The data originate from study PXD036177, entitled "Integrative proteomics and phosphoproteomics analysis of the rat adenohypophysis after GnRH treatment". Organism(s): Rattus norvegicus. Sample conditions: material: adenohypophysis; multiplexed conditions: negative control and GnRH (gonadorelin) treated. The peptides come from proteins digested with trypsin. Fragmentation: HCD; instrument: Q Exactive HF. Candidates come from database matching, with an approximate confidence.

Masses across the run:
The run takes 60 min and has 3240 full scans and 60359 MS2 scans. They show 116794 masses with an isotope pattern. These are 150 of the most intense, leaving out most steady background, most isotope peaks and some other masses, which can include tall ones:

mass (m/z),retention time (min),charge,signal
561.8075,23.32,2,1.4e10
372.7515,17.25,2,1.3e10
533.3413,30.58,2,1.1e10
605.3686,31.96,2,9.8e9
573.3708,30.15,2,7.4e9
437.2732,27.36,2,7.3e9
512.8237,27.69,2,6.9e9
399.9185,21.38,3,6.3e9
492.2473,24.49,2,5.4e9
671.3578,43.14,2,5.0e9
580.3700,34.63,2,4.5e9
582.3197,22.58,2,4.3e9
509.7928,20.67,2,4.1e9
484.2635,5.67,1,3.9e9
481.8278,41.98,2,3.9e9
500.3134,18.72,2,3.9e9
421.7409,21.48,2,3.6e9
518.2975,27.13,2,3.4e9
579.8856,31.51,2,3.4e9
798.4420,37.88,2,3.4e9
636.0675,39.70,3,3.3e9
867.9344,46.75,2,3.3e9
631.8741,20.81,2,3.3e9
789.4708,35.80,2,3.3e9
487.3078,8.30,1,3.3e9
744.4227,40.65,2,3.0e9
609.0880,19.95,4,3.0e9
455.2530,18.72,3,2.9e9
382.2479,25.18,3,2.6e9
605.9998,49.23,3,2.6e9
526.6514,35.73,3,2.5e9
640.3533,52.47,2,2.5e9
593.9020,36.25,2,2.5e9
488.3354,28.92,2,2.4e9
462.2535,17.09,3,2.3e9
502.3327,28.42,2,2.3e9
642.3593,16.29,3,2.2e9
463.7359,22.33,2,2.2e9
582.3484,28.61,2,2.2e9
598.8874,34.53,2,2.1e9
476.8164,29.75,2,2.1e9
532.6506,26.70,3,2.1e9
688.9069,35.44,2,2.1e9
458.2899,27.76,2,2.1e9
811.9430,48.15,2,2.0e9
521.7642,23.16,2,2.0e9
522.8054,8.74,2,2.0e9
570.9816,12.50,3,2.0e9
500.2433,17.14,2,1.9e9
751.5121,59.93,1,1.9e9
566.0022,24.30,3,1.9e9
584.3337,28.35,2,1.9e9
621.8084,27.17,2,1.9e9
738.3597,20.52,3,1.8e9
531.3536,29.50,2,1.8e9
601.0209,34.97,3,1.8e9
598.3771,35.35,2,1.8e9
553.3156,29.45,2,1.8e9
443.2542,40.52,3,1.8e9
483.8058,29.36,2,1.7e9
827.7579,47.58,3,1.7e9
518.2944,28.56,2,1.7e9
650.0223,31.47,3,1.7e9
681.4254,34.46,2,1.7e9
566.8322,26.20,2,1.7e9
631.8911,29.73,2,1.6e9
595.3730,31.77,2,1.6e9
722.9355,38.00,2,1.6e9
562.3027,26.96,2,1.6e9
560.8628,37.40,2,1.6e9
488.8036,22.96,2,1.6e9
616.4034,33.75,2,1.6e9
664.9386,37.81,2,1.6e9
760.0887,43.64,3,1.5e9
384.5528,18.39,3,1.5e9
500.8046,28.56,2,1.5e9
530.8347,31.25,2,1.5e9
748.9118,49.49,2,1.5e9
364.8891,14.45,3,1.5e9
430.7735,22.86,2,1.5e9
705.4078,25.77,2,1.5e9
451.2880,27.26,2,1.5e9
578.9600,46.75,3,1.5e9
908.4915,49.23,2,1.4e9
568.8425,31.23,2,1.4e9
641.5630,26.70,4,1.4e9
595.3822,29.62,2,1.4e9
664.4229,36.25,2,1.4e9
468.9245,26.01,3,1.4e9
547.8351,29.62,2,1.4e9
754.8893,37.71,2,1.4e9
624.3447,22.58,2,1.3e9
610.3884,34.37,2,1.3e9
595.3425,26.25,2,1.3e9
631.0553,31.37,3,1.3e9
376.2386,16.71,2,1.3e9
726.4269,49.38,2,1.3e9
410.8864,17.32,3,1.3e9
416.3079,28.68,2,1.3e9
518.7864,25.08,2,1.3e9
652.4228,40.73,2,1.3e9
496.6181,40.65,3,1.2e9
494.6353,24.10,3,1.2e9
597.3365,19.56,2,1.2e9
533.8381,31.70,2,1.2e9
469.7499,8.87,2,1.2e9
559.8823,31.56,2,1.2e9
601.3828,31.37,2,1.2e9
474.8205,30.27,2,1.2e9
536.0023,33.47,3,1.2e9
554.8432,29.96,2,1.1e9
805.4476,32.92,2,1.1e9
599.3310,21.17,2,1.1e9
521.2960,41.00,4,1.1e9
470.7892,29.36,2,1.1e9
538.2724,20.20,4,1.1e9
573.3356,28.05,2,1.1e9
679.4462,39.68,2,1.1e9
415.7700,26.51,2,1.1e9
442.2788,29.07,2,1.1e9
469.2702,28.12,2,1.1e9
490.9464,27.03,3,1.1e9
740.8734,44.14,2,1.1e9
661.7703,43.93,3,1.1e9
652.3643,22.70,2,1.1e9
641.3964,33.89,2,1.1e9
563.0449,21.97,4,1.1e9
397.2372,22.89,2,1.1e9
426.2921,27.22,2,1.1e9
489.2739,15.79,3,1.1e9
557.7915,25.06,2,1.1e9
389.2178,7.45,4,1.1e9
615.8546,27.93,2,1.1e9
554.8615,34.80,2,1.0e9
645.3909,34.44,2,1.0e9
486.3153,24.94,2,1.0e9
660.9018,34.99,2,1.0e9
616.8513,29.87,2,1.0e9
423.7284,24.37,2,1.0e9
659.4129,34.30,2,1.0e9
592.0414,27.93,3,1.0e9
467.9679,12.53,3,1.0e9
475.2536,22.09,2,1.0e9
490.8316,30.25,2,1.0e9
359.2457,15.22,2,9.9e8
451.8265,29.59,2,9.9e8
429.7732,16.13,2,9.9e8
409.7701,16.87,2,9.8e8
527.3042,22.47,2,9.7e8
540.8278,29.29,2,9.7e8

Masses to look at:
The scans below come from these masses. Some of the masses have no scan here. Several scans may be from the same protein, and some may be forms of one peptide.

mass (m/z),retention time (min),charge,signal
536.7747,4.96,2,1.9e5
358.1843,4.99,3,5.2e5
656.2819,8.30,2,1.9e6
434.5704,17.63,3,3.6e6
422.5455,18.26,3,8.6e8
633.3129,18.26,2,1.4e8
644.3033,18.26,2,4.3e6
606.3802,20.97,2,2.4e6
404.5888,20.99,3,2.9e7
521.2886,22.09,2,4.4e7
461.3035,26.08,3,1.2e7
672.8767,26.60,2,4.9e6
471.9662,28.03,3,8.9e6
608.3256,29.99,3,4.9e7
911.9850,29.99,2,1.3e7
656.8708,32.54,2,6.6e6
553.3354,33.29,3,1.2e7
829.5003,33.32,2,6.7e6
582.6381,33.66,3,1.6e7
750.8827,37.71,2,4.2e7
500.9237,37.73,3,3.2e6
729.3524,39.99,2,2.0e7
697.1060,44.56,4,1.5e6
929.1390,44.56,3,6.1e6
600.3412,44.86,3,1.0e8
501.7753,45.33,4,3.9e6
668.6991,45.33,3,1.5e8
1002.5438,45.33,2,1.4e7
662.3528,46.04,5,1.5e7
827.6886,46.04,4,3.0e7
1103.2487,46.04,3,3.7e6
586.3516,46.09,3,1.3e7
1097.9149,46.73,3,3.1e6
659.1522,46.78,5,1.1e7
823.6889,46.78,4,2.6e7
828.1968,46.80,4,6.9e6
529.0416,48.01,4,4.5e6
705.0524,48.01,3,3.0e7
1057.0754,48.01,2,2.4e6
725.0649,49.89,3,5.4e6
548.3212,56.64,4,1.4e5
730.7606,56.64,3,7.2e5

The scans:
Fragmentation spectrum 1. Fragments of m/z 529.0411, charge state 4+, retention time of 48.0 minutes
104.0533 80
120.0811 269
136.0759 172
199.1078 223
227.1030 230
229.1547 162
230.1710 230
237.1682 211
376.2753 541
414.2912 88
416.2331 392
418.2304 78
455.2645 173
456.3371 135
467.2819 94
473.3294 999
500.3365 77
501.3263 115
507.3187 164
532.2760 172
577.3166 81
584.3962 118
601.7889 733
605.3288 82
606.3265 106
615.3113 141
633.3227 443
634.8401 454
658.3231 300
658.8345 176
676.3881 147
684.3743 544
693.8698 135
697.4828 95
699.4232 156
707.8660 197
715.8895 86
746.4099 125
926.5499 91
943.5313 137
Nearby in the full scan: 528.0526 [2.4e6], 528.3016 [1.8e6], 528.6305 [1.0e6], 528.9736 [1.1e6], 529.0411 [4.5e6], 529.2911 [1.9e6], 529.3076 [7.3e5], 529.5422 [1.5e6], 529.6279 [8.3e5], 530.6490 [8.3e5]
Peptide call: [TMT6plex]-GMNTLVGYDLVPEPK[TMT6plex] and a sodium ion in place of a proton (+21.982 Da), position not fixed by the fragments [90%]
Marked peaks: imm. M 104.0533, imm. Y 136.0759, internal PE-CO 199.1078, internal PE 227.1030, intact tag 230.1710, y2 2+ 237.1682, y1 376.2753, b2 418.2304, y2 473.3294, b3 532.2760, a4 605.3288, y8 2+ 606.3265, b4-H2O 615.3113, b4 633.3227, y9 2+ 634.8401, y10 2+ 684.3743, y4 699.4232, b5 746.4099

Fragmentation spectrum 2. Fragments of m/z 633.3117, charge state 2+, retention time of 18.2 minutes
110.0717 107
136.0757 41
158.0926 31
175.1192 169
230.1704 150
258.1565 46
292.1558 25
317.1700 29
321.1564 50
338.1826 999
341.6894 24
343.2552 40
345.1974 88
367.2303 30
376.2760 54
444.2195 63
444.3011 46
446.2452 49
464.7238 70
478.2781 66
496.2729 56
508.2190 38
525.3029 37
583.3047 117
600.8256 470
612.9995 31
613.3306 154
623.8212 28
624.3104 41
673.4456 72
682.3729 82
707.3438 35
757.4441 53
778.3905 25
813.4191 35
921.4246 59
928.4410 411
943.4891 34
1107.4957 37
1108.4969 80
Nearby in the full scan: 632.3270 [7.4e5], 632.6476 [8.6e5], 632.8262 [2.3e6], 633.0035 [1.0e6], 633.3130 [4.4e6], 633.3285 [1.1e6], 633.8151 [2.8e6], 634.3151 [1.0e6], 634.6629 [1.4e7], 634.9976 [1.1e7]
Peptide call: [TMT6plex]-DTHVMDYR [99%]
Marked peaks: imm. H 110.0717, imm. Y 136.0757, y1-NH3 158.0926, y1 175.1192, intact tag 230.1704, y2-NH3 321.1564, y2 338.1826, b4 2+ 341.6894, b1 345.1974, b2 446.2452, b6 2+ 464.7238, b3 583.3047, precursor-H2O 2+ 624.3104, b4 682.3729, b5 813.4191, y7 921.4246, b6 928.4410

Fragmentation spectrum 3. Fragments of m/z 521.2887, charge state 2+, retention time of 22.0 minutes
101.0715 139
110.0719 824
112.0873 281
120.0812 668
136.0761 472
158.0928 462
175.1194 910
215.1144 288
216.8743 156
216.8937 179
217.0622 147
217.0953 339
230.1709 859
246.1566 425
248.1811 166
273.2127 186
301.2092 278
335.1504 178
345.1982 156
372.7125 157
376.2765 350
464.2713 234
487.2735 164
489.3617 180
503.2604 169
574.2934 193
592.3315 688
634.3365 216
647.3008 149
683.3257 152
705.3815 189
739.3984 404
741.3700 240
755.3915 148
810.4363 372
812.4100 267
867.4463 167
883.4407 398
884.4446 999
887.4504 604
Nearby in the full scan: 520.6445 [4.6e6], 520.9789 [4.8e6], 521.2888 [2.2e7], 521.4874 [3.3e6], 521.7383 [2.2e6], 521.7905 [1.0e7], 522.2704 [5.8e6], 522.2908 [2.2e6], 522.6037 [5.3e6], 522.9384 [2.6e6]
Peptide call: [TMT6plex]-AYQFAGR [99%]
Marked peaks: imm. Q 101.0715, imm. R-NH3 112.0873, imm. F 120.0812, imm. Y 136.0761, y1-NH3 158.0928, y1 175.1194, y2-NH3 215.1144, intact tag 230.1709, a1 273.2127, b1 301.2092, b2 464.2713, b3 592.3315, b4 739.3984, y6 741.3700, b5 810.4363
Probable second peptide in the scan: [TMT6plex]-QEFAASQAAADAR, charge 3, m/z 522.27; its peaks: y2 246.1566, b2 487.2735, y5 503.2604, y6 574.2934, b3 634.3365, b4 705.3815

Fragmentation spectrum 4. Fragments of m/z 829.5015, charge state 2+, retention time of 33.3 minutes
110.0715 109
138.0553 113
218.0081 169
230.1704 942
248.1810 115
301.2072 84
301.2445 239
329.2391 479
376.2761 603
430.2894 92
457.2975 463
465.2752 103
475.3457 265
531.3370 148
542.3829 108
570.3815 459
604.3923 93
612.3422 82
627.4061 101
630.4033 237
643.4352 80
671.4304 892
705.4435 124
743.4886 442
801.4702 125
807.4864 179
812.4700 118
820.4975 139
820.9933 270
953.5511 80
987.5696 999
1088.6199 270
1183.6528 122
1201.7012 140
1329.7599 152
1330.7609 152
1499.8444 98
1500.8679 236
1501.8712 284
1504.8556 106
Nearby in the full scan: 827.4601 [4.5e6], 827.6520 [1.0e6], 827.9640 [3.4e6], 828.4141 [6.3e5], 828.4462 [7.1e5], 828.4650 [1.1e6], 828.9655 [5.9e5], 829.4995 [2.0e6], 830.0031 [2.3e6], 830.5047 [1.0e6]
Peptide call: [TMT6plex]-VQLTPGQTEVK[TMT6plex] [99%]
Marked peaks: intact tag 230.1704, a1 301.2445, b1 329.2391, y1 376.2761, b2 457.2975, y2 475.3457, a3 542.3829, b3 570.3815, y3 604.3923, a4 643.4352, b4 671.4304, b6-H2O 807.4864, precursor-H2O 2+ 820.4975, precursor-NH3 2+ 820.9933, y7 987.5696, y8 1088.6199, b9 1183.6528, y9 1201.7012, y10 1329.7599, y10 isotope 1330.7609

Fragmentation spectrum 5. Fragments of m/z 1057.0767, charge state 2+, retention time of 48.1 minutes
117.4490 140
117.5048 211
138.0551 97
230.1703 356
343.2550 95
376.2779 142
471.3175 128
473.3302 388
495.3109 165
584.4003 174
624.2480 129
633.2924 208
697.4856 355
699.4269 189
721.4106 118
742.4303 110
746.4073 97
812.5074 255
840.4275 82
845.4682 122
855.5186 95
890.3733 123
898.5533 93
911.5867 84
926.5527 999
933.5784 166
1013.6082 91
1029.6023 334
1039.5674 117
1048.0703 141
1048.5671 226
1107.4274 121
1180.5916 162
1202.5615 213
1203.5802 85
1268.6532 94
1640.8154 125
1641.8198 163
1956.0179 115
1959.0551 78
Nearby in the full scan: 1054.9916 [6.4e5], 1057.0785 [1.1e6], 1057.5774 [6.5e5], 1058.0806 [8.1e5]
Same neutral mass as scan 1, at another charge and at about the same time. Recurring here: scan 1's b5, y1, y2 and y4.
Peptide call: [TMT6plex]-GMNTLVGYDLVPEPK[TMT6plex] plus a sodium ion in place of a proton (+21.982 Da), site not determined [90%]
Marked peaks: intact tag 230.1703, y1 376.2779, y2 473.3302, y4 699.4269, b5 746.4073, b6 845.4682, y6 911.5867, precursor-H2O 2+ 1048.0703, y7 1048.5671, b9 1202.5615, y9 1268.6532, b13 1640.8154, b13 isotope 1641.8198

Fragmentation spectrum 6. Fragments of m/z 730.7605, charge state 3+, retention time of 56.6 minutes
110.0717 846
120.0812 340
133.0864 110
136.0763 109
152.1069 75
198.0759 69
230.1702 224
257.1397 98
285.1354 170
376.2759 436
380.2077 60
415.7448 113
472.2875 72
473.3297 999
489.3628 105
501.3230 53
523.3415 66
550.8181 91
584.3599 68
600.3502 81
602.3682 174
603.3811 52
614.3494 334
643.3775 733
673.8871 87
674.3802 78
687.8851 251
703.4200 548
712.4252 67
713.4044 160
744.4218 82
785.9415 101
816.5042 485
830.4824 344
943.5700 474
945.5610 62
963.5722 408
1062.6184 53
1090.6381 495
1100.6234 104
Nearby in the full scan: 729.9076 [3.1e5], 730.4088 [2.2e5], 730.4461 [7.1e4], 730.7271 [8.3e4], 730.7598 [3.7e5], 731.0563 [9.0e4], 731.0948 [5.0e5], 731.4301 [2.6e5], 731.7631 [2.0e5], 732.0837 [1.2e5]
Peptide call: [TMT6plex]-SALTEVLFHFLTEPK[TMT6plex] [99%]
Marked peaks: imm. H 110.0717, imm. F 120.0812, intact tag 230.1702, internal FH-CO 257.1397, internal FH 285.1354, y1 376.2759, y2 473.3297, b3 501.3230, y7 2+ 550.8181, b4-H2O 584.3599, b4 602.3682, b9 2+ 614.3494, b10 2+ 687.8851, y4 703.4200, b5-H2O 713.4044, b11 2+ 744.4218, b12-H2O 2+ 785.9415, y5 816.5042, b6 830.4824, b7 943.5700, y6-H2O 945.5610, y6 963.5722, b8 1090.6381, y7 1100.6234

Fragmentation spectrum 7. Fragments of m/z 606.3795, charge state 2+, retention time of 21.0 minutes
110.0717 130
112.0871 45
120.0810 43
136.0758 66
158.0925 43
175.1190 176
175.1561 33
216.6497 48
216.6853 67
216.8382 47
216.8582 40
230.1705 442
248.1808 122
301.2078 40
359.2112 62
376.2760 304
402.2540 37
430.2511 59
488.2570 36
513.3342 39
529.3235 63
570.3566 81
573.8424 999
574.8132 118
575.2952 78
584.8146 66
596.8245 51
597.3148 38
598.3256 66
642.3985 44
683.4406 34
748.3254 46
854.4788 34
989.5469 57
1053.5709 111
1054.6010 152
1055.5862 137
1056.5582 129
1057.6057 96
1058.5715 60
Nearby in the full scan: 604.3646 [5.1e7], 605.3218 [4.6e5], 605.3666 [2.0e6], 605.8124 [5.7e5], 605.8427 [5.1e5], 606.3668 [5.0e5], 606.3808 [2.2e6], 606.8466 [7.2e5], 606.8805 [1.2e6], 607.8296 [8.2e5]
Peptide call: [TMT6plex]-AEVLGHK[TMT6plex] [99%]
Marked peaks: imm. H 110.0717, intact tag 230.1705, b1 301.2078, y1 376.2760, a2 402.2540, b2 430.2511, y2 513.3342, b3 529.3235, y3 570.3566, b4 642.3985, y4 683.4406

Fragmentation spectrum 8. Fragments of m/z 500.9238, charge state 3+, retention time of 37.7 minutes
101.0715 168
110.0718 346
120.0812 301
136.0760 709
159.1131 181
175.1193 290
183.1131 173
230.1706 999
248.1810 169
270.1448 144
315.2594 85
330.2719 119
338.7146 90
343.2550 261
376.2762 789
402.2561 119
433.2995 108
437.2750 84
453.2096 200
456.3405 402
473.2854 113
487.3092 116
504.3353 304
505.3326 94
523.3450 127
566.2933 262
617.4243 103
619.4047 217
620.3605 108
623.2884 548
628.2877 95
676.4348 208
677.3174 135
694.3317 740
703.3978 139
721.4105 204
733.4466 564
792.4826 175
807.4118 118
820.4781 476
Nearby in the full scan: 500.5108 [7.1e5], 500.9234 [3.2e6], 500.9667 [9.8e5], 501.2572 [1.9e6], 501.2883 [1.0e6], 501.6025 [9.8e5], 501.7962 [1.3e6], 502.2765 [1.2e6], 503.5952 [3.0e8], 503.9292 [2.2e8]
Peptide call: [TMT6plex]-YDDAIQLYDR [99%]
Marked peaks: imm. Q 101.0715, imm. Y 136.0760, y1 175.1193, intact tag 230.1706, y3 453.2096, y4 566.2933, b3 623.2884, b4 694.3317, b5 807.4118

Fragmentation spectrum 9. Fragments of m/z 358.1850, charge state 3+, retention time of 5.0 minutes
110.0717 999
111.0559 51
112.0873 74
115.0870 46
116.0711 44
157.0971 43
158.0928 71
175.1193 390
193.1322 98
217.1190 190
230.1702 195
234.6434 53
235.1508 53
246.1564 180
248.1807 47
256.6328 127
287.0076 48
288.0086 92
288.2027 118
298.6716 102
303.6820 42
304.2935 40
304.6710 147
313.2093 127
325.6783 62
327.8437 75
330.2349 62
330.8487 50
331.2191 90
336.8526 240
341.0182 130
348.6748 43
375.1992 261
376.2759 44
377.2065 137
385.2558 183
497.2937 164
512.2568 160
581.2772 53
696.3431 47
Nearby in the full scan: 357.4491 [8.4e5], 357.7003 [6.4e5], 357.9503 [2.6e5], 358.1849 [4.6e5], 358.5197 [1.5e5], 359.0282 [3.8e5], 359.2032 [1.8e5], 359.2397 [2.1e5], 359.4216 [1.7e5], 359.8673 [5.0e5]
Peptide call: [TMT6plex]-M[Oxidation]PSHEAR [99%]
Marked peaks: imm. H 110.0717, imm. R-NH3 112.0873, y1-NH3 158.0928, y1 175.1193, intact tag 230.1702, y2 246.1564, y4 2+ 256.6328, precursor-CH4SO 3+ 336.8526, y6 2+ 348.6748, y3 375.1992, b1 377.2065, b3-CH4SO 497.2937, y4 512.2568, y5-H2O 581.2772, y6 696.3431

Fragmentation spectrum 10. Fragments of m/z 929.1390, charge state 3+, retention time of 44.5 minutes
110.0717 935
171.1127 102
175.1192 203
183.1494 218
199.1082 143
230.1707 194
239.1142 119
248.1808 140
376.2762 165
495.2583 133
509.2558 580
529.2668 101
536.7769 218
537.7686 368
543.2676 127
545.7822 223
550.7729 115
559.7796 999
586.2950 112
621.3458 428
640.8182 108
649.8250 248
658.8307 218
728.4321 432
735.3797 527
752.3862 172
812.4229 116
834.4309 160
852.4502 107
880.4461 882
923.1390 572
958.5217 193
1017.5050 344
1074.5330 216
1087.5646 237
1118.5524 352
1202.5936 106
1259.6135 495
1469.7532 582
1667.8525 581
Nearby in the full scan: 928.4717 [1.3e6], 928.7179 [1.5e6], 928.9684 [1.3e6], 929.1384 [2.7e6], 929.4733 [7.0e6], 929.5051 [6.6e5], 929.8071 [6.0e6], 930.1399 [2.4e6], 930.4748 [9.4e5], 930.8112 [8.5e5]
Peptide call: [TMT6plex]-LYDMQHTPTPIGDETEPTIIER [99%]
Marked peaks: imm. H 110.0717, internal IG 171.1127, y1 175.1192, internal TP 199.1082, intact tag 230.1707, internal HT 239.1142, b6 2+ 509.2558, b7-H2O 2+ 550.7729, b7 2+ 559.7796, b3 621.3458, b9-H2O 2+ 649.8250, b9 2+ 658.8307, y6 728.4321, y13 2+ 735.3797, b4 752.3862, y15 2+ 834.4309, a5 852.4502, b5 880.4461, precursor-H2O 3+ 923.1390, y8 958.5217, b6 1017.5050, y9 1087.5646, b7 1118.5524, y10 1202.5936, y11 1259.6135, y13 1469.7532, y15 1667.8525

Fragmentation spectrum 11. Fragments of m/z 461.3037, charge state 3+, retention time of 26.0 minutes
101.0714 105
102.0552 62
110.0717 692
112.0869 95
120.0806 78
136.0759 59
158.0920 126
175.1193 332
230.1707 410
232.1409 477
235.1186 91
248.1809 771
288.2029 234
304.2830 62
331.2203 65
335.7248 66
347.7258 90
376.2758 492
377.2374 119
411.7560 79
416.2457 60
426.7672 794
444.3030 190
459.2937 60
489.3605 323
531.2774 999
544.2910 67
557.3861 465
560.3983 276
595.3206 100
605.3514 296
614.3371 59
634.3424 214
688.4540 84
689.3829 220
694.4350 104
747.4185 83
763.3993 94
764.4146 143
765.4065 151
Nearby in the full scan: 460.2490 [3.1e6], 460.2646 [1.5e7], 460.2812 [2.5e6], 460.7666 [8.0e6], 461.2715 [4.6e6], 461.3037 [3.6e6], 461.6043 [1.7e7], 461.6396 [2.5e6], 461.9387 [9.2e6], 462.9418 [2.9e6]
Peptide call: [TMT6plex]-TIIHQAIK[TMT6plex] [99%]
Marked peaks: imm. Q 101.0714, imm. H 110.0717, intact tag 230.1707, b1 331.2203, b4 2+ 347.7258, y1 376.2758, b5 2+ 411.7560, b2 444.3030, y2 489.3605, b3 557.3861, y3 560.3983, y4 688.4540

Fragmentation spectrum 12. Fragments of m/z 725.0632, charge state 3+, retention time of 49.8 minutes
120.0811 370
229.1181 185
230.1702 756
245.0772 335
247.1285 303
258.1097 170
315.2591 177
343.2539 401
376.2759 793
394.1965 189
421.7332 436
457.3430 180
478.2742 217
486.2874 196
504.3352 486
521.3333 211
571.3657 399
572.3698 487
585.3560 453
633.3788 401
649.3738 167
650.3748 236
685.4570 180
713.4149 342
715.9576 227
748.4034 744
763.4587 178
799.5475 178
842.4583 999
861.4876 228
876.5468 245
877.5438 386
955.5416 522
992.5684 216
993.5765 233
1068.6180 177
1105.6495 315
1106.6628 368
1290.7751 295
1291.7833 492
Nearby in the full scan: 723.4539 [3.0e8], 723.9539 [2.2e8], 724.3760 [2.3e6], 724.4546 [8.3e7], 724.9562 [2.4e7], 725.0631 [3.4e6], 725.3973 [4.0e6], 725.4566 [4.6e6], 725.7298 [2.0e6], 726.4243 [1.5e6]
Peptide call: [TMT6plex]-QQVQELLDELDEQK[TMT6plex] [99%]
Marked peaks: intact tag 230.1702, y1 376.2759, b2 486.2874, y2 504.3352, b3 585.3560, y3 633.3788, b4 713.4149, y4 748.4034, b5 842.4583, y5 861.4876, b6 955.5416, b7 1068.6180

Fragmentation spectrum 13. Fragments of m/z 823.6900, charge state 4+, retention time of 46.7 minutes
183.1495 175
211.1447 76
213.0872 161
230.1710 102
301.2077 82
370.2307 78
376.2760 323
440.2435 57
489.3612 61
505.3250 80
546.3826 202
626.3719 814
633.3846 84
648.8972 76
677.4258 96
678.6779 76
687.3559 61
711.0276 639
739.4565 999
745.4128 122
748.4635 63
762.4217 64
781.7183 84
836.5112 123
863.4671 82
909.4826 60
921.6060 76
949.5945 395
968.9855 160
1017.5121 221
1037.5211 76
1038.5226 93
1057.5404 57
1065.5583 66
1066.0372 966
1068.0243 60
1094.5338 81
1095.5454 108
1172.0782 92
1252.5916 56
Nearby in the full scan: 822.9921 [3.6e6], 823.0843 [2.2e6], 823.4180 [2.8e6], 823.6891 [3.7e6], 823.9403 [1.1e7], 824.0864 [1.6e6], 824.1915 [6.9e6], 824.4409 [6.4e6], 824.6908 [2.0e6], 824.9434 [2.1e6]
Peptide call: [TMT6plex]-APLDIPIPDPPPK[TMT6plex]DDEMETEQEK[TMT6plex] [99%]
Marked peaks: internal PL-CO 183.1495, internal PL 211.1447, internal PD 213.0872, intact tag 230.1710, b1 301.2077, y1 376.2760, y2 505.3250, b4 626.3719, y3 633.3846, y13 3+ 678.6779, y14 3+ 711.0276, b5 739.4565, y4 762.4217, y16 3+ 781.7183, b6 836.5112, y5 863.4671, a7 921.6060, b7 949.5945, y12 2+ 968.9855, y13 2+ 1017.5121, y14 2+ 1066.0372, y16 2+ 1172.0782, y8 1252.5916

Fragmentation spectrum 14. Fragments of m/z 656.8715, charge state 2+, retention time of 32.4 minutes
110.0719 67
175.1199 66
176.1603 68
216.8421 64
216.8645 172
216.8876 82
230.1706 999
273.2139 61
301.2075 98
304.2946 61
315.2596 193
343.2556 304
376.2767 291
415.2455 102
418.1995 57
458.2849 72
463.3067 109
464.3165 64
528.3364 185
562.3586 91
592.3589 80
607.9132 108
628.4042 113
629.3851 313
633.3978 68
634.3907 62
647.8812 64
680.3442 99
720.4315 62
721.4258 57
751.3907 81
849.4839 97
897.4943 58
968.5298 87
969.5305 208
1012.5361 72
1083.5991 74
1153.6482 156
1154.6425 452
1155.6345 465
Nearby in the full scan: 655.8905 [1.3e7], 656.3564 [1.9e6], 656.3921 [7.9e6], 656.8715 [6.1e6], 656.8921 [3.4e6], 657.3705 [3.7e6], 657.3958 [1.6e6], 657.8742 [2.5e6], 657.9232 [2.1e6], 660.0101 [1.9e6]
Peptide call: [TMT6plex]-ASYEAWK[TMT6plex] [90%]
Marked peaks: intact tag 230.1706, a1 273.2139, b1 301.2075, y1 376.2767, y2 562.3586, y3 633.3978, b4 680.3442, b5 751.3907, y6 1012.5361

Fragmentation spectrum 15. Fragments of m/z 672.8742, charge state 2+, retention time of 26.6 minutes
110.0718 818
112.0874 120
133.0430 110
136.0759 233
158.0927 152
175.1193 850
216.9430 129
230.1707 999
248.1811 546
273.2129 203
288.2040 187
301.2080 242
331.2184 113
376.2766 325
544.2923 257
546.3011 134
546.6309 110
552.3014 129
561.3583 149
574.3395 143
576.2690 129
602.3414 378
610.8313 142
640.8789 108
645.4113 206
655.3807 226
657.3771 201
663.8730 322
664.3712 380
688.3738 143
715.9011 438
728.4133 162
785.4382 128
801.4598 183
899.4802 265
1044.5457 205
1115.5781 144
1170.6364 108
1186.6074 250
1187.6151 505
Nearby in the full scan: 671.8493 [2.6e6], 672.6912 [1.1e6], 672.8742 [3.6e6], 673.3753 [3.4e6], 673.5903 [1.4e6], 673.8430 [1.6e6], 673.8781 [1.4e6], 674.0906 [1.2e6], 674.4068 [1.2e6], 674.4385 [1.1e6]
Peptide call: [TMT6plex]-ANELAGNLASR [99%]
Marked peaks: imm. R-NH3 112.0874, y1-NH3 158.0927, y1 175.1193, intact tag 230.1707, a1 273.2129, b1 301.2080, b3 544.2923, b4 657.3771, precursor-H2O 2+ 663.8730, precursor-H2O 2+ isotope 664.3712, y7 688.3738, b5 728.4133, b6 785.4382, y8 801.4598, b7 899.4802, y10 1044.5457, b10 1170.6364

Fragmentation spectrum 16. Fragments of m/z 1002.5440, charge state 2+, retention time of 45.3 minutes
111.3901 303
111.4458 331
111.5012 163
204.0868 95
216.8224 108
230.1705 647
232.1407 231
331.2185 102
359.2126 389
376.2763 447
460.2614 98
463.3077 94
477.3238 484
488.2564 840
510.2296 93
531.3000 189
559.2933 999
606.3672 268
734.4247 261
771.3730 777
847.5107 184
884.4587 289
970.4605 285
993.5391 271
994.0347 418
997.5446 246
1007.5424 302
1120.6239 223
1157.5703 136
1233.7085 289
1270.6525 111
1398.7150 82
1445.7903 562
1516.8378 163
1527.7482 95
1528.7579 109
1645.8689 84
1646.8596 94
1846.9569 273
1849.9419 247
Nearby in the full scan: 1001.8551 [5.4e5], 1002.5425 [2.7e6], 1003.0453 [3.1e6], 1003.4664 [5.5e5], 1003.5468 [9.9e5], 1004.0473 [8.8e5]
Peptide call: [TMT6plex]-EEAPDILC[Carbamidomethyl]LQETK[TMT6plex] [99%]
Marked peaks: intact tag 230.1705, a1 331.2185, b1 359.2126, y1 376.2763, a2 460.2614, y2 477.3238, b2 488.2564, a3 531.3000, b3 559.2933, y3 606.3672, y4 734.4247, b5 771.3730, y5 847.5107, b6 884.4587, precursor-H2O 2+ 993.5391, precursor-NH3 2+ 994.0347, b7 997.5446, y6 1007.5424, y7 1120.6239, b8 1157.5703, y8 1233.7085, b9 1270.6525, b10 1398.7150, y10 1445.7903, y11 1516.8378, b11 1527.7482, b11 isotope 1528.7579, y12 1645.8689, y12 isotope 1646.8596

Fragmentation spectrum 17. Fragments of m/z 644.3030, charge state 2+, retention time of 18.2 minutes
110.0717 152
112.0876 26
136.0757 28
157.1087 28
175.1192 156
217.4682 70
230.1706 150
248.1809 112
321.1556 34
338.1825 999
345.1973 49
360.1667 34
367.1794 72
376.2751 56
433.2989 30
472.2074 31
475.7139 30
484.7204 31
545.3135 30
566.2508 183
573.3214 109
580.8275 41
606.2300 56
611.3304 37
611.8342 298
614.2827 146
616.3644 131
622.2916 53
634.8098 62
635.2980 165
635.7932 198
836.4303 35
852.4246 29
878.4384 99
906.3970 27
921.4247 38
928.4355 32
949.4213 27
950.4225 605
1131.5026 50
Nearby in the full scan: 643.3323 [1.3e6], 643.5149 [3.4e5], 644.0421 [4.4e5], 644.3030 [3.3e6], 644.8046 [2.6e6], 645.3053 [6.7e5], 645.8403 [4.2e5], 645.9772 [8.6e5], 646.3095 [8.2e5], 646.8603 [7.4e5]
Compared with scan 2, this peptide measures about 21.98 Da heavier. Shared peaks include that scan's b1, y1 and y2. Moved by the same mass, divided by the ion's charge: scan 2's b6 to 950.4225, b6 2+ to 475.7139.
Peptide call: [TMT6plex]-DTHVMDYR, carrying a sodium ion in place of a proton (+21.982 Da) at an undetermined site [90%]
Marked peaks: imm. H 110.0717, imm. R-NH3 112.0876, imm. Y 136.0757, y1-H2O 157.1087, y1 175.1192, intact tag 230.1706, y2-NH3 321.1556, y2 338.1825, b1 345.1973, y7 2+ 472.2074, b6 2+ 475.7139, y4 606.2300, precursor-H2O 2+ 635.2980, precursor-NH3 2+ 635.7932, b6 950.4225

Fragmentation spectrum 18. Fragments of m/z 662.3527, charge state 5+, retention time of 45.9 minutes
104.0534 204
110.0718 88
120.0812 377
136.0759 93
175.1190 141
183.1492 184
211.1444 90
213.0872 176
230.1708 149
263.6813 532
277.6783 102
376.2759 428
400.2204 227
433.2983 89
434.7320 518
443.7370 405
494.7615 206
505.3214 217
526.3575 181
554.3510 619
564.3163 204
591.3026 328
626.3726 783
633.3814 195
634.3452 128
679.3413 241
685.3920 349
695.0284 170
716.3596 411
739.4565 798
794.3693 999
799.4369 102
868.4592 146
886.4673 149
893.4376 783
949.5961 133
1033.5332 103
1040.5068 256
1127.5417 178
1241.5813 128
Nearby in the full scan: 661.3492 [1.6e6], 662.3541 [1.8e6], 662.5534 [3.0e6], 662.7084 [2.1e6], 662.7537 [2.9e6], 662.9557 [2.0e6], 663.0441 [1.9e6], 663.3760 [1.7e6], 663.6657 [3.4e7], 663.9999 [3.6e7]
Relative to scan 13, the neutral mass is about 16.00 Da heavier. The peaks in common include that scan's b4, b5, b7, y1, y2 and y3. Shifted by that mass, divided by the ion's charge: that scan's y14 3+ to 716.3596.
Peptide call: [TMT6plex]-APLDIPIPDPPPK[TMT6plex]DDEM[Oxidation]ETEQEK[TMT6plex] [90%]
Marked peaks: imm. M 104.0534, intact tag 230.1708, y1 376.2759, y2 505.3214, b4 626.3726, y3 633.3814, y14 3+ 716.3596, b5 739.4565, b7 949.5961

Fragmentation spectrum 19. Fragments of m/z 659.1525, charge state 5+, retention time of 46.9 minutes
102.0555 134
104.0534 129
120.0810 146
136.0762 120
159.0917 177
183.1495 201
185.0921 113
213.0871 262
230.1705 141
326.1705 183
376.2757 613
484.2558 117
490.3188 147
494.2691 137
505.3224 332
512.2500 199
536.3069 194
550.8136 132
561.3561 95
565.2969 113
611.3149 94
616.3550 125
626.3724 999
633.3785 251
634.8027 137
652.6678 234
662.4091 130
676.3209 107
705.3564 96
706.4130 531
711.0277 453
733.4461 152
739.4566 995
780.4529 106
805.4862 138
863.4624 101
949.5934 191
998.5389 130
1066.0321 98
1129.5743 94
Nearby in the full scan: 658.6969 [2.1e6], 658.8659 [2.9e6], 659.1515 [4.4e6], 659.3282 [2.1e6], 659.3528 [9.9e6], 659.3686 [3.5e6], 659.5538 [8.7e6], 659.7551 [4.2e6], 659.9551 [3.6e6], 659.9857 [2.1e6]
Same neutral mass as scan 13, in a different charge state and at about the same time. Recurring here: scan 13's b5, b7, y1, y2, y3, y5, y14 2+ and y14 3+.
Peptide call: [TMT6plex]-APLDIPIPDPPPK[TMT6plex]DDEMETEQEK[TMT6plex] [90%]
Marked peaks: imm. E 102.0555, imm. M 104.0534, internal PD-CO 185.0921, internal PD 213.0871, intact tag 230.1705, internal PLD 326.1705, y1 376.2757, y2 505.3224, internal PLDIP 536.3069, y3-NH3 616.3550, b4 626.3724, y3 633.3785, y14 3+ 711.0277, b5 739.4566, y5 863.4624, b7 949.5934, y14 2+ 1066.0321

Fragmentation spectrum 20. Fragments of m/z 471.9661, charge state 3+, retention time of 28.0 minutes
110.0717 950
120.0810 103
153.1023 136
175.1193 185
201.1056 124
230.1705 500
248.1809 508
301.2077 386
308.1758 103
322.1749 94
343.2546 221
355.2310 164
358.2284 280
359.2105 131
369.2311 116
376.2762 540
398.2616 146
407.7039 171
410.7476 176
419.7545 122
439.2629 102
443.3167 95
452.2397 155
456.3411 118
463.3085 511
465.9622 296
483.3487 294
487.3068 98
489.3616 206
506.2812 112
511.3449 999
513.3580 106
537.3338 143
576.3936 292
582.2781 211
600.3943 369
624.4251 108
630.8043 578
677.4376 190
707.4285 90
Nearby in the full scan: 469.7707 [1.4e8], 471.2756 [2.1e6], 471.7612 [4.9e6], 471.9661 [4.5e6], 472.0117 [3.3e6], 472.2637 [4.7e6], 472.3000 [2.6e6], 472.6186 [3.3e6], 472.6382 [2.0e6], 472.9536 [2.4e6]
Peptide call: [TMT6plex]-LIGSHTISK[TMT6plex] [99%]
Marked peaks: imm. H 110.0717, intact tag 230.1705, b1 343.2546, b5 2+ 369.2311, y1 376.2762, b6-H2O 2+ 410.7476, b6 2+ 419.7545, b2 456.3411, y2 463.3085, precursor-H2O 3+ 465.9622, b3 513.3580, y3 576.3936, b4 600.3943, y4 677.4376

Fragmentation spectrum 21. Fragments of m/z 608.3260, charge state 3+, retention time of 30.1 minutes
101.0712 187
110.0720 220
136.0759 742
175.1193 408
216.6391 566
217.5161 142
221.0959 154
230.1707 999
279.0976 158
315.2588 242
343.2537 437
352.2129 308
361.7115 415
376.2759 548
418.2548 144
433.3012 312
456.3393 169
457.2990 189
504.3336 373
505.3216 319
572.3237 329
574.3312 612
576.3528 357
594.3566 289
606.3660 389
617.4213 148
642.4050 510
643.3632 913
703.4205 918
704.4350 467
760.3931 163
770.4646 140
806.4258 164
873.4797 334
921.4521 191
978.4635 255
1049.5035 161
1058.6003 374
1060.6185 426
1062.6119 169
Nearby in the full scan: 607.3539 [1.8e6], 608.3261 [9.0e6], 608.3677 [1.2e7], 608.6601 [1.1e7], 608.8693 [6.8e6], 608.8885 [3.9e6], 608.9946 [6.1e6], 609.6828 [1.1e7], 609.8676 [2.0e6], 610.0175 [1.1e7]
Peptide call: [TMT6plex]-DINAYN[Deamidated]GAAPTEK[TMT6plex] [98%]
Marked peaks: imm. Y 136.0759, intact tag 230.1707, y4 2+ 352.2129, y1 376.2759, y2 505.3216, b3 572.3237, y3 606.3660, b4 643.3632, y4 703.4205, b5 806.4258, b6 921.4521, b8 1049.5035

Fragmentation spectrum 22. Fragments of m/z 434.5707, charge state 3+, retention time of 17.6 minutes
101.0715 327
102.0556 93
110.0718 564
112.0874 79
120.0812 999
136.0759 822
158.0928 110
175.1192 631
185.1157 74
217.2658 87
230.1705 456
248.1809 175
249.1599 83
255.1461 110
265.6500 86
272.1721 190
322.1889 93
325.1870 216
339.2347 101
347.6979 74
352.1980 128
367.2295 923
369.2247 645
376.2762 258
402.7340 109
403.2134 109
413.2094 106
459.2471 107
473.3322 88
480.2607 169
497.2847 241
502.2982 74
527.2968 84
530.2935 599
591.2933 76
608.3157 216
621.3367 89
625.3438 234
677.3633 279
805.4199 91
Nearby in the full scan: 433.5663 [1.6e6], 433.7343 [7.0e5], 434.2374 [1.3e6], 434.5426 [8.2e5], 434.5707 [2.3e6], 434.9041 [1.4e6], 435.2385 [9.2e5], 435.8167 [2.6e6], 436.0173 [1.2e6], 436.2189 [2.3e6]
Peptide call: [TMT6plex]-HYFQQPPR [99%]
Marked peaks: imm. Q 101.0715, imm. H 110.0718, imm. R-NH3 112.0874, imm. F 120.0812, imm. Y 136.0759, y1-NH3 158.0928, y1 175.1192, y3 2+ 185.1157, intact tag 230.1705, y2-NH3 255.1461, b2 2+ 265.6500, y2 272.1721, a1 339.2347, y3-NH3 352.1980, b1 367.2295, y3 369.2247, b4 2+ 403.2134, y4-NH3 480.2607, y4 497.2847, a2 502.2982, b2 530.2935, y5-NH3 608.3157, y5 625.3438, b3 677.3633, b4 805.4199

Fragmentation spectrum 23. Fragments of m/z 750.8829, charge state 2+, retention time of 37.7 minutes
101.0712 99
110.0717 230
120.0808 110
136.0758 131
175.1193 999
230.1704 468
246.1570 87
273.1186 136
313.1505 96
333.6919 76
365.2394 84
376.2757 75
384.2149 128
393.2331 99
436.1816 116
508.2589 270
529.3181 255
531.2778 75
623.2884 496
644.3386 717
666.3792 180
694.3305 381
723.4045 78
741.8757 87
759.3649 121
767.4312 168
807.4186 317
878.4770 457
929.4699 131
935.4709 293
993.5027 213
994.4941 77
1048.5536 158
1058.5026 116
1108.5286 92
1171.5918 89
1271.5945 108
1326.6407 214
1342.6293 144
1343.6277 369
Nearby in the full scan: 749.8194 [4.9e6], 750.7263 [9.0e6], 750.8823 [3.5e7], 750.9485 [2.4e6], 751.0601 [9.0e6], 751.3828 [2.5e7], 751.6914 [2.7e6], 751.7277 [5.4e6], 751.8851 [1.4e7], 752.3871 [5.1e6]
Same neutral mass as scan 8, at another charge and at about the same time. Recurring here: that scan's b3, b4, b5 and y1.
Peptide call: [TMT6plex]-YDDAIQLYDR [99%]
Marked peaks: imm. Q 101.0712, imm. Y 136.0758, y1 175.1193, intact tag 230.1704, y2-NH3 273.1186, a1 365.2394, b1 393.2331, y3-NH3 436.1816, b2 508.2589, b3 623.2884, b4 694.3305, precursor-H2O 2+ 741.8757, b5 807.4186, y7 878.4770, b6 935.4709, y8 993.5027, b7 1048.5536, y9 1108.5286, b9 1326.6407

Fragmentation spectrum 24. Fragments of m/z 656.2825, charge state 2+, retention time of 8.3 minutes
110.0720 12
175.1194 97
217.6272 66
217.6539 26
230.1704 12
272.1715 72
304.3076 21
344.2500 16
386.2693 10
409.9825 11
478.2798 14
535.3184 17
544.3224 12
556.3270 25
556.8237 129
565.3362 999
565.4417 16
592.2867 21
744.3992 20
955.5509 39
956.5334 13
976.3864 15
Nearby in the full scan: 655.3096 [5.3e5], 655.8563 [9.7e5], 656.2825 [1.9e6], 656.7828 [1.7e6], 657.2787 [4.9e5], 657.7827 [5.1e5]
Peptide call: none found

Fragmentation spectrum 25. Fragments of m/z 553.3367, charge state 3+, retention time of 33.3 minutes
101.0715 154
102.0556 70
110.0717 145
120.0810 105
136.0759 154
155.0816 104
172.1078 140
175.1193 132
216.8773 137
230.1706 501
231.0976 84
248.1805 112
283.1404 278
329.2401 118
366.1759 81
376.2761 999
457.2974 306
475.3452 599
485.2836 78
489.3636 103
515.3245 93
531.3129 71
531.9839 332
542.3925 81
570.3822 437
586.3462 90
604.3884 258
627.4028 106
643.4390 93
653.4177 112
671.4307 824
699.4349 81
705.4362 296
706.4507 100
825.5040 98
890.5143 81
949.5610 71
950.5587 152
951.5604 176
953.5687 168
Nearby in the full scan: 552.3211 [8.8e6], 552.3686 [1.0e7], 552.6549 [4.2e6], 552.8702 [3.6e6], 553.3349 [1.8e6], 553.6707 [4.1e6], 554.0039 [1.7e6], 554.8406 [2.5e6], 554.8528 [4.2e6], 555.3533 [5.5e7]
The same neutral mass as scan 4, in a different charge state and at about the same time. Shared peaks include scan 4's b1, b2, b3, b4, y1, y2 and y3.
Peptide call: [TMT6plex]-VQLTPGQTEVK[TMT6plex] [99%]
Marked peaks: imm. Q 101.0715, imm. E 102.0556, internal PG 155.0816, intact tag 230.1706, internal TE 231.0976, internal PGQ 283.1404, b1 329.2401, y1 376.2761, b2 457.2974, y2 475.3452, y7-H2O 2+ 485.2836, a3 542.3925, b3 570.3822, y3 604.3884, a4 643.4390, b4-H2O 653.4177, b4 671.4307, y4 705.4362, b6 825.5040, y6 890.5143, b7 953.5687

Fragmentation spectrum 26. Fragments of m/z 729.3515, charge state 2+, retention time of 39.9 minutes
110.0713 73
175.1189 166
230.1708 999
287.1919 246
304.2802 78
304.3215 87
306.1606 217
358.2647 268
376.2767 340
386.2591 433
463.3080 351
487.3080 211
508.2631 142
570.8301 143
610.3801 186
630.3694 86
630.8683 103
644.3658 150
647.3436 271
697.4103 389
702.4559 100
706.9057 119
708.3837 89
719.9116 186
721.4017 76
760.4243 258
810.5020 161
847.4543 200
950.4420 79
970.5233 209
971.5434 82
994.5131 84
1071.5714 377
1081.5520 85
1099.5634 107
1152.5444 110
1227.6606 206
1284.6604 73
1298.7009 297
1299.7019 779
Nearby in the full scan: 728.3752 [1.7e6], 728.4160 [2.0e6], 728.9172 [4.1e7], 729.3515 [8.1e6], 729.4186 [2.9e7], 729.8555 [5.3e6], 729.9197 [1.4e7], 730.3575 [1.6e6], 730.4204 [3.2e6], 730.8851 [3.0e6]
Peptide call: [TMT6plex]-YDVTWEEMR [65%] / something unlisted [35%]
Marked peaks: y1 175.1189, intact tag 230.1708, y2 306.1606, b2 508.2631, b4 708.3837, y7 950.4420, b7 1152.5444
Probable second peptide in the scan: [TMT6plex]-GVTC[Carbamidomethyl]LSFSK[TMT6plex], charge 2, m/z 728.92; its peaks: y1 376.2767, b2 386.2591, y2 463.3080, b3 487.3080, y3 610.3801, b4 647.3436, y4 697.4103, b5 760.4243, b6 847.4543, y6 970.5233, y7 1071.5714, b8 1081.5520

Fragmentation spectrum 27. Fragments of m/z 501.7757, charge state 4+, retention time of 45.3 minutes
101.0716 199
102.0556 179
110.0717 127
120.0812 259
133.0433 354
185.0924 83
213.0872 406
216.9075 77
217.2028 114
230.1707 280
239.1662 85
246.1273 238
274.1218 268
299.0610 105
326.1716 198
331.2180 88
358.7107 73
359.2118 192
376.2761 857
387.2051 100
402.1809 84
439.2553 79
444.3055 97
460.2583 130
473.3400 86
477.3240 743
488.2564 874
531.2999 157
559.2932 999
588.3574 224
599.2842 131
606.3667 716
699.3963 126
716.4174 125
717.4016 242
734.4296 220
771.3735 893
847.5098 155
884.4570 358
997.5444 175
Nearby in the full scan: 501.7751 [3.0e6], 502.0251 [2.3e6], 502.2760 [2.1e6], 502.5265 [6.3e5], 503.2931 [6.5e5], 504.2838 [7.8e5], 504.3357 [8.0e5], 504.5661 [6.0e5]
The same neutral mass as scan 16, in a different charge state and at about the same time. Shared peaks include that scan's b5, b6, b7, y1, y2, y3, y4 and y5.
Peptide call: [TMT6plex]-EEAPDILC[Carbamidomethyl]LQETK[TMT6plex] [99%]
Marked peaks: imm. Q 101.0716, imm. E 102.0556, imm. C(cam) 133.0433, internal PD-CO 185.0924, internal PD 213.0872, intact tag 230.1707, y2 2+ 239.1662, internal LC[Carbamidomethyl]-CO 246.1273, internal LC[Carbamidomethyl] 274.1218, internal PDI 326.1716, a1 331.2180, y4-H2O 2+ 358.7107, b1 359.2118, y1 376.2761, internal ILC[Carbamidomethyl] 387.2051, internal C[Carbamidomethyl]LQ 402.1809, internal PDIL 439.2553, a2 460.2583, y2 477.3240, b2 488.2564, a3 531.2999, b3 559.2932, y3-H2O 588.3574, internal PDILC[Carbamidomethyl] 599.2842, y3 606.3667, y4-H2O 716.4174, y4-NH3 717.4016, y4 734.4296, b5 771.3735, y5 847.5098, b6 884.4570, b7 997.5444

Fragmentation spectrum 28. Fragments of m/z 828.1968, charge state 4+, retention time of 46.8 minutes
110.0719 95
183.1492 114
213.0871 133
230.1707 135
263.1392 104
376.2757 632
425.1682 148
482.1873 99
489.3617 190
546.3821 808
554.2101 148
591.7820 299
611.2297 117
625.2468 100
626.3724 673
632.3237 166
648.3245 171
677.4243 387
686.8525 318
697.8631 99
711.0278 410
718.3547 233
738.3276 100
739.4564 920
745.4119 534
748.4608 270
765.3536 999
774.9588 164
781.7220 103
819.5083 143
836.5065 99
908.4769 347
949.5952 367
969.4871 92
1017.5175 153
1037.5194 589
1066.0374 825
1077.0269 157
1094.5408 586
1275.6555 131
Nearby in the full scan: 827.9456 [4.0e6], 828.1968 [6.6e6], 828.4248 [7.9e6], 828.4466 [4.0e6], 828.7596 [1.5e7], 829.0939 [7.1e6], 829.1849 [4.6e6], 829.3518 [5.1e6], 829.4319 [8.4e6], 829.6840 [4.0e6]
Peptide call: [TMT6plex]-APLDIPIP[Oxidation]DPPPK[TMT6plex]DDEMETEQEK[TMT6plex] selected as M+2 [50%] / [TMT6plex]-APLDIPIPDPPPK[TMT6plex]DDEM[Oxidation]ETEQEK[TMT6plex] selected as M+2 [5%] / something unlisted [45%]
The peaks do not settle the modification site.
Marked peaks for the first candidate: intact tag 230.1707, y1 376.2757, b4 626.3724, y14 3+ 711.0278, b5 739.4564, b6 836.5065, b7 949.5952, y13 2+ 1017.5175, y14 2+ 1066.0374

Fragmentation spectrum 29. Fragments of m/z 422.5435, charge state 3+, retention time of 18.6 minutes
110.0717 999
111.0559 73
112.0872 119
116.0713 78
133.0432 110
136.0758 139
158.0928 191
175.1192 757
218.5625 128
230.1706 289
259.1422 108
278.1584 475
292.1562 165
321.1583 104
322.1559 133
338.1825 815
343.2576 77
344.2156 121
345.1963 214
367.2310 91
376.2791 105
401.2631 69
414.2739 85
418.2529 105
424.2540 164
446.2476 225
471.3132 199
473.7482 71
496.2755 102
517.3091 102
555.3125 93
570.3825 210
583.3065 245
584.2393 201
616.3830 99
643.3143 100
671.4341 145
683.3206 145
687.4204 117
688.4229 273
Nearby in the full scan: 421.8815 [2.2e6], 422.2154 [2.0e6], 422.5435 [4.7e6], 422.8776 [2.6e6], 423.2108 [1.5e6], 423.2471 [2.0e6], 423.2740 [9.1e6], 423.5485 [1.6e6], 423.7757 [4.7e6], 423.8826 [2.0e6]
Same neutral mass as scan 2, at another charge and at about the same time. Recurring here: that scan's b1, b2, b3, y1 and y2.
Peptide call: [TMT6plex]-DTHVMDYR [99%]
Marked peaks: imm. H 110.0717, imm. R-NH3 112.0872, imm. Y 136.0758, y1-NH3 158.0928, y1 175.1192, intact tag 230.1706, b3 2+ 292.1562, y2-NH3 321.1583, y2 338.1825, b1 345.1963, a2 418.2529, b2 446.2476, a3 555.3125, b3 583.3065, y5 683.3206

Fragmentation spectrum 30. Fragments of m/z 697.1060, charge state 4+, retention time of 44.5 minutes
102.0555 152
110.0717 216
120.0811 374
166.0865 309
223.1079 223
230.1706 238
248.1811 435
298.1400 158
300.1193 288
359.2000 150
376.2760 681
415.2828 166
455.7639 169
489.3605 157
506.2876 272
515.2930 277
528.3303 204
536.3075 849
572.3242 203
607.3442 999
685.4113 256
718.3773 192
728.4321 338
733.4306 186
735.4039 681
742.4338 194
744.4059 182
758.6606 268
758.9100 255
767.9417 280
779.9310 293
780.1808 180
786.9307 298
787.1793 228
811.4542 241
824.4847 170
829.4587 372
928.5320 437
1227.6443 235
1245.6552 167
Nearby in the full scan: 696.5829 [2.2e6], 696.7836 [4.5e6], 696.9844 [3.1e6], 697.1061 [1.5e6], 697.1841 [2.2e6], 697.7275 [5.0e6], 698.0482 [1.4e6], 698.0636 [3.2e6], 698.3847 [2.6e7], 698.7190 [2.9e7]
Peptide call: [TMT6plex]-LYDMQHTPTPIGDETEPTIIER [60%] / something unlisted [40%]
Marked peaks: imm. E 102.0555, imm. H 110.0717, intact tag 230.1706, y6 728.4321

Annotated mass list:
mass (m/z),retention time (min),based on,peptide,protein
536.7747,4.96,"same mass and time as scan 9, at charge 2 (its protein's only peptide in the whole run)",[TMT6plex]-M[Oxidation]PSHEAR,Mapk14 (or a close relative) (rests on one peptide)
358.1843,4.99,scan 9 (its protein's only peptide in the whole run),[TMT6plex]-M[Oxidation]PSHEAR,Mapk14 (or a close relative) (rests on one peptide)
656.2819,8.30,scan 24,unassigned,-
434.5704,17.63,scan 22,[TMT6plex]-HYFQQPPR,Unc79
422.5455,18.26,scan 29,[TMT6plex]-DTHVMDYR,Psme2
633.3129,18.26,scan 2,[TMT6plex]-DTHVMDYR,Psme2
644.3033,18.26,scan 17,"[TMT6plex]-DTHVMDYR plus a sodium ion in place of a proton (+21.982 Da), site not determined",Psme2
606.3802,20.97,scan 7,[TMT6plex]-AEVLGHK[TMT6plex],Septin9
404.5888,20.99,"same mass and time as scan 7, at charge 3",[TMT6plex]-AEVLGHK[TMT6plex],Septin9
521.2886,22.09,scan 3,[TMT6plex]-AYQFAGR,Emc2
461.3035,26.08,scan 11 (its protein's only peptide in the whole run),[TMT6plex]-TIIHQAIK[TMT6plex],Pus7 (rests on one peptide)
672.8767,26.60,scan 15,[TMT6plex]-ANELAGNLASR,Unc79
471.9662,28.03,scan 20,[TMT6plex]-LIGSHTISK[TMT6plex],Ubr4
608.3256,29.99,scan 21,[TMT6plex]-DINAYN[Deamidated]GAAPTEK[TMT6plex],Prdx6
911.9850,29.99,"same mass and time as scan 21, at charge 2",[TMT6plex]-DINAYN[Deamidated]GAAPTEK[TMT6plex],Prdx6
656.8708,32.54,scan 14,[TMT6plex]-ASYEAWK[TMT6plex],Ubr4
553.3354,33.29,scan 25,[TMT6plex]-VQLTPGQTEVK[TMT6plex],Ubr4
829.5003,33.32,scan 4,[TMT6plex]-VQLTPGQTEVK[TMT6plex],Ubr4
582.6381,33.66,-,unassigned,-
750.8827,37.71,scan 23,[TMT6plex]-YDDAIQLYDR,Emc2
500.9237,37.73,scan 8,[TMT6plex]-YDDAIQLYDR,Emc2
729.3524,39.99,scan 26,[TMT6plex]-YDVTWEEMR (uncertain),"Emc2, if the peptide is right"
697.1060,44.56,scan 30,[TMT6plex]-LYDMQHTPTPIGDETEPTIIER (uncertain),"Mios, if the peptide is right"
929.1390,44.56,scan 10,[TMT6plex]-LYDMQHTPTPIGDETEPTIIER,Mios
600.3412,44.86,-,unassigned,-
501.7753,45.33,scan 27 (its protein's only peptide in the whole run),[TMT6plex]-EEAPDILC[Carbamidomethyl]LQETK[TMT6plex],Apex1 (rests on one peptide)
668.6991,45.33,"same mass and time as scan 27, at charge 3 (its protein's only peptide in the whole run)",[TMT6plex]-EEAPDILC[Carbamidomethyl]LQETK[TMT6plex],Apex1 (rests on one peptide)
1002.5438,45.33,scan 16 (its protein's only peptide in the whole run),[TMT6plex]-EEAPDILC[Carbamidomethyl]LQETK[TMT6plex],Apex1 (rests on one peptide)
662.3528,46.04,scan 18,[TMT6plex]-APLDIPIPDPPPK[TMT6plex]DDEM[Oxidation]ETEQEK[TMT6plex],Psme2
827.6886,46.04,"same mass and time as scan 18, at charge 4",[TMT6plex]-APLDIPIPDPPPK[TMT6plex]DDEM[Oxidation]ETEQEK[TMT6plex],Psme2
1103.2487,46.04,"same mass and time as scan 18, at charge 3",[TMT6plex]-APLDIPIPDPPPK[TMT6plex]DDEM[Oxidation]ETEQEK[TMT6plex],Psme2
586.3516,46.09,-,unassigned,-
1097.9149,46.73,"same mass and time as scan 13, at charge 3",[TMT6plex]-APLDIPIPDPPPK[TMT6plex]DDEMETEQEK[TMT6plex],Psme2
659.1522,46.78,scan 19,[TMT6plex]-APLDIPIPDPPPK[TMT6plex]DDEMETEQEK[TMT6plex],Psme2
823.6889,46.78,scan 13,[TMT6plex]-APLDIPIPDPPPK[TMT6plex]DDEMETEQEK[TMT6plex],Psme2
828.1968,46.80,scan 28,[TMT6plex]-APLDIPIP[Oxidation]DPPPK[TMT6plex]DDEMETEQEK[TMT6plex] selected as M+2 (uncertain),"Psme2, if the peptide is right"
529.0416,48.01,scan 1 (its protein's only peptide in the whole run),"[TMT6plex]-GMNTLVGYDLVPEPK[TMT6plex] and a sodium ion in place of a proton (+21.982 Da), position not fixed by the fragments",Cox5a (rests on one peptide)
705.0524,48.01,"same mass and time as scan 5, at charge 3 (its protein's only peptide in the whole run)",[TMT6plex]-GMNTLVGYDLVPEPK[TMT6plex] + a sodium ion in place of a proton (+21.982 Da) (site open),Cox5a (rests on one peptide)
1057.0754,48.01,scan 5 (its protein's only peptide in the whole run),[TMT6plex]-GMNTLVGYDLVPEPK[TMT6plex] + a sodium ion in place of a proton (+21.982 Da) (site open),Cox5a (rests on one peptide)
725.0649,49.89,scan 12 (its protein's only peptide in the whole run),[TMT6plex]-QQVQELLDELDEQK[TMT6plex],Eps15 (rests on one peptide)
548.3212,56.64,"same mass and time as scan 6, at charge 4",[TMT6plex]-SALTEVLFHFLTEPK[TMT6plex],Commd7
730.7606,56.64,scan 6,[TMT6plex]-SALTEVLFHFLTEPK[TMT6plex],Commd7

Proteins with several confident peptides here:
- Scans 2, 13, 17, 18, 19 and 29: 2 peptides of Proteasome activator complex subunit 2 (Psme2, Q63798). These scans cover residues 62-84 and 180-187 of its 238 residues. Scan 28 may belong here too.
- Scans 3, 8 and 23: 2 peptides of ER membrane protein complex subunit 2 (Emc2, B0BNG0). These scans cover residues 103-112 and 267-273 of its 297 residues. Scan 26 may belong here too.
- Scans 4, 14, 20 and 25: 3 peptides of E3 ubiquitin-protein ligase UBR4 (Ubr4, Q2TL32). These scans cover residues 3576-3584, 3629-3639 and 4077-4083 of its 5194 residues.
- Scans 15 and 22: 2 peptides of Unc-79 homolog, NALCN channel complex subunit (Unc79, A0A8I5ZNV0). These scans cover residues 753-763 and 1404-1411 of its 2707 residues.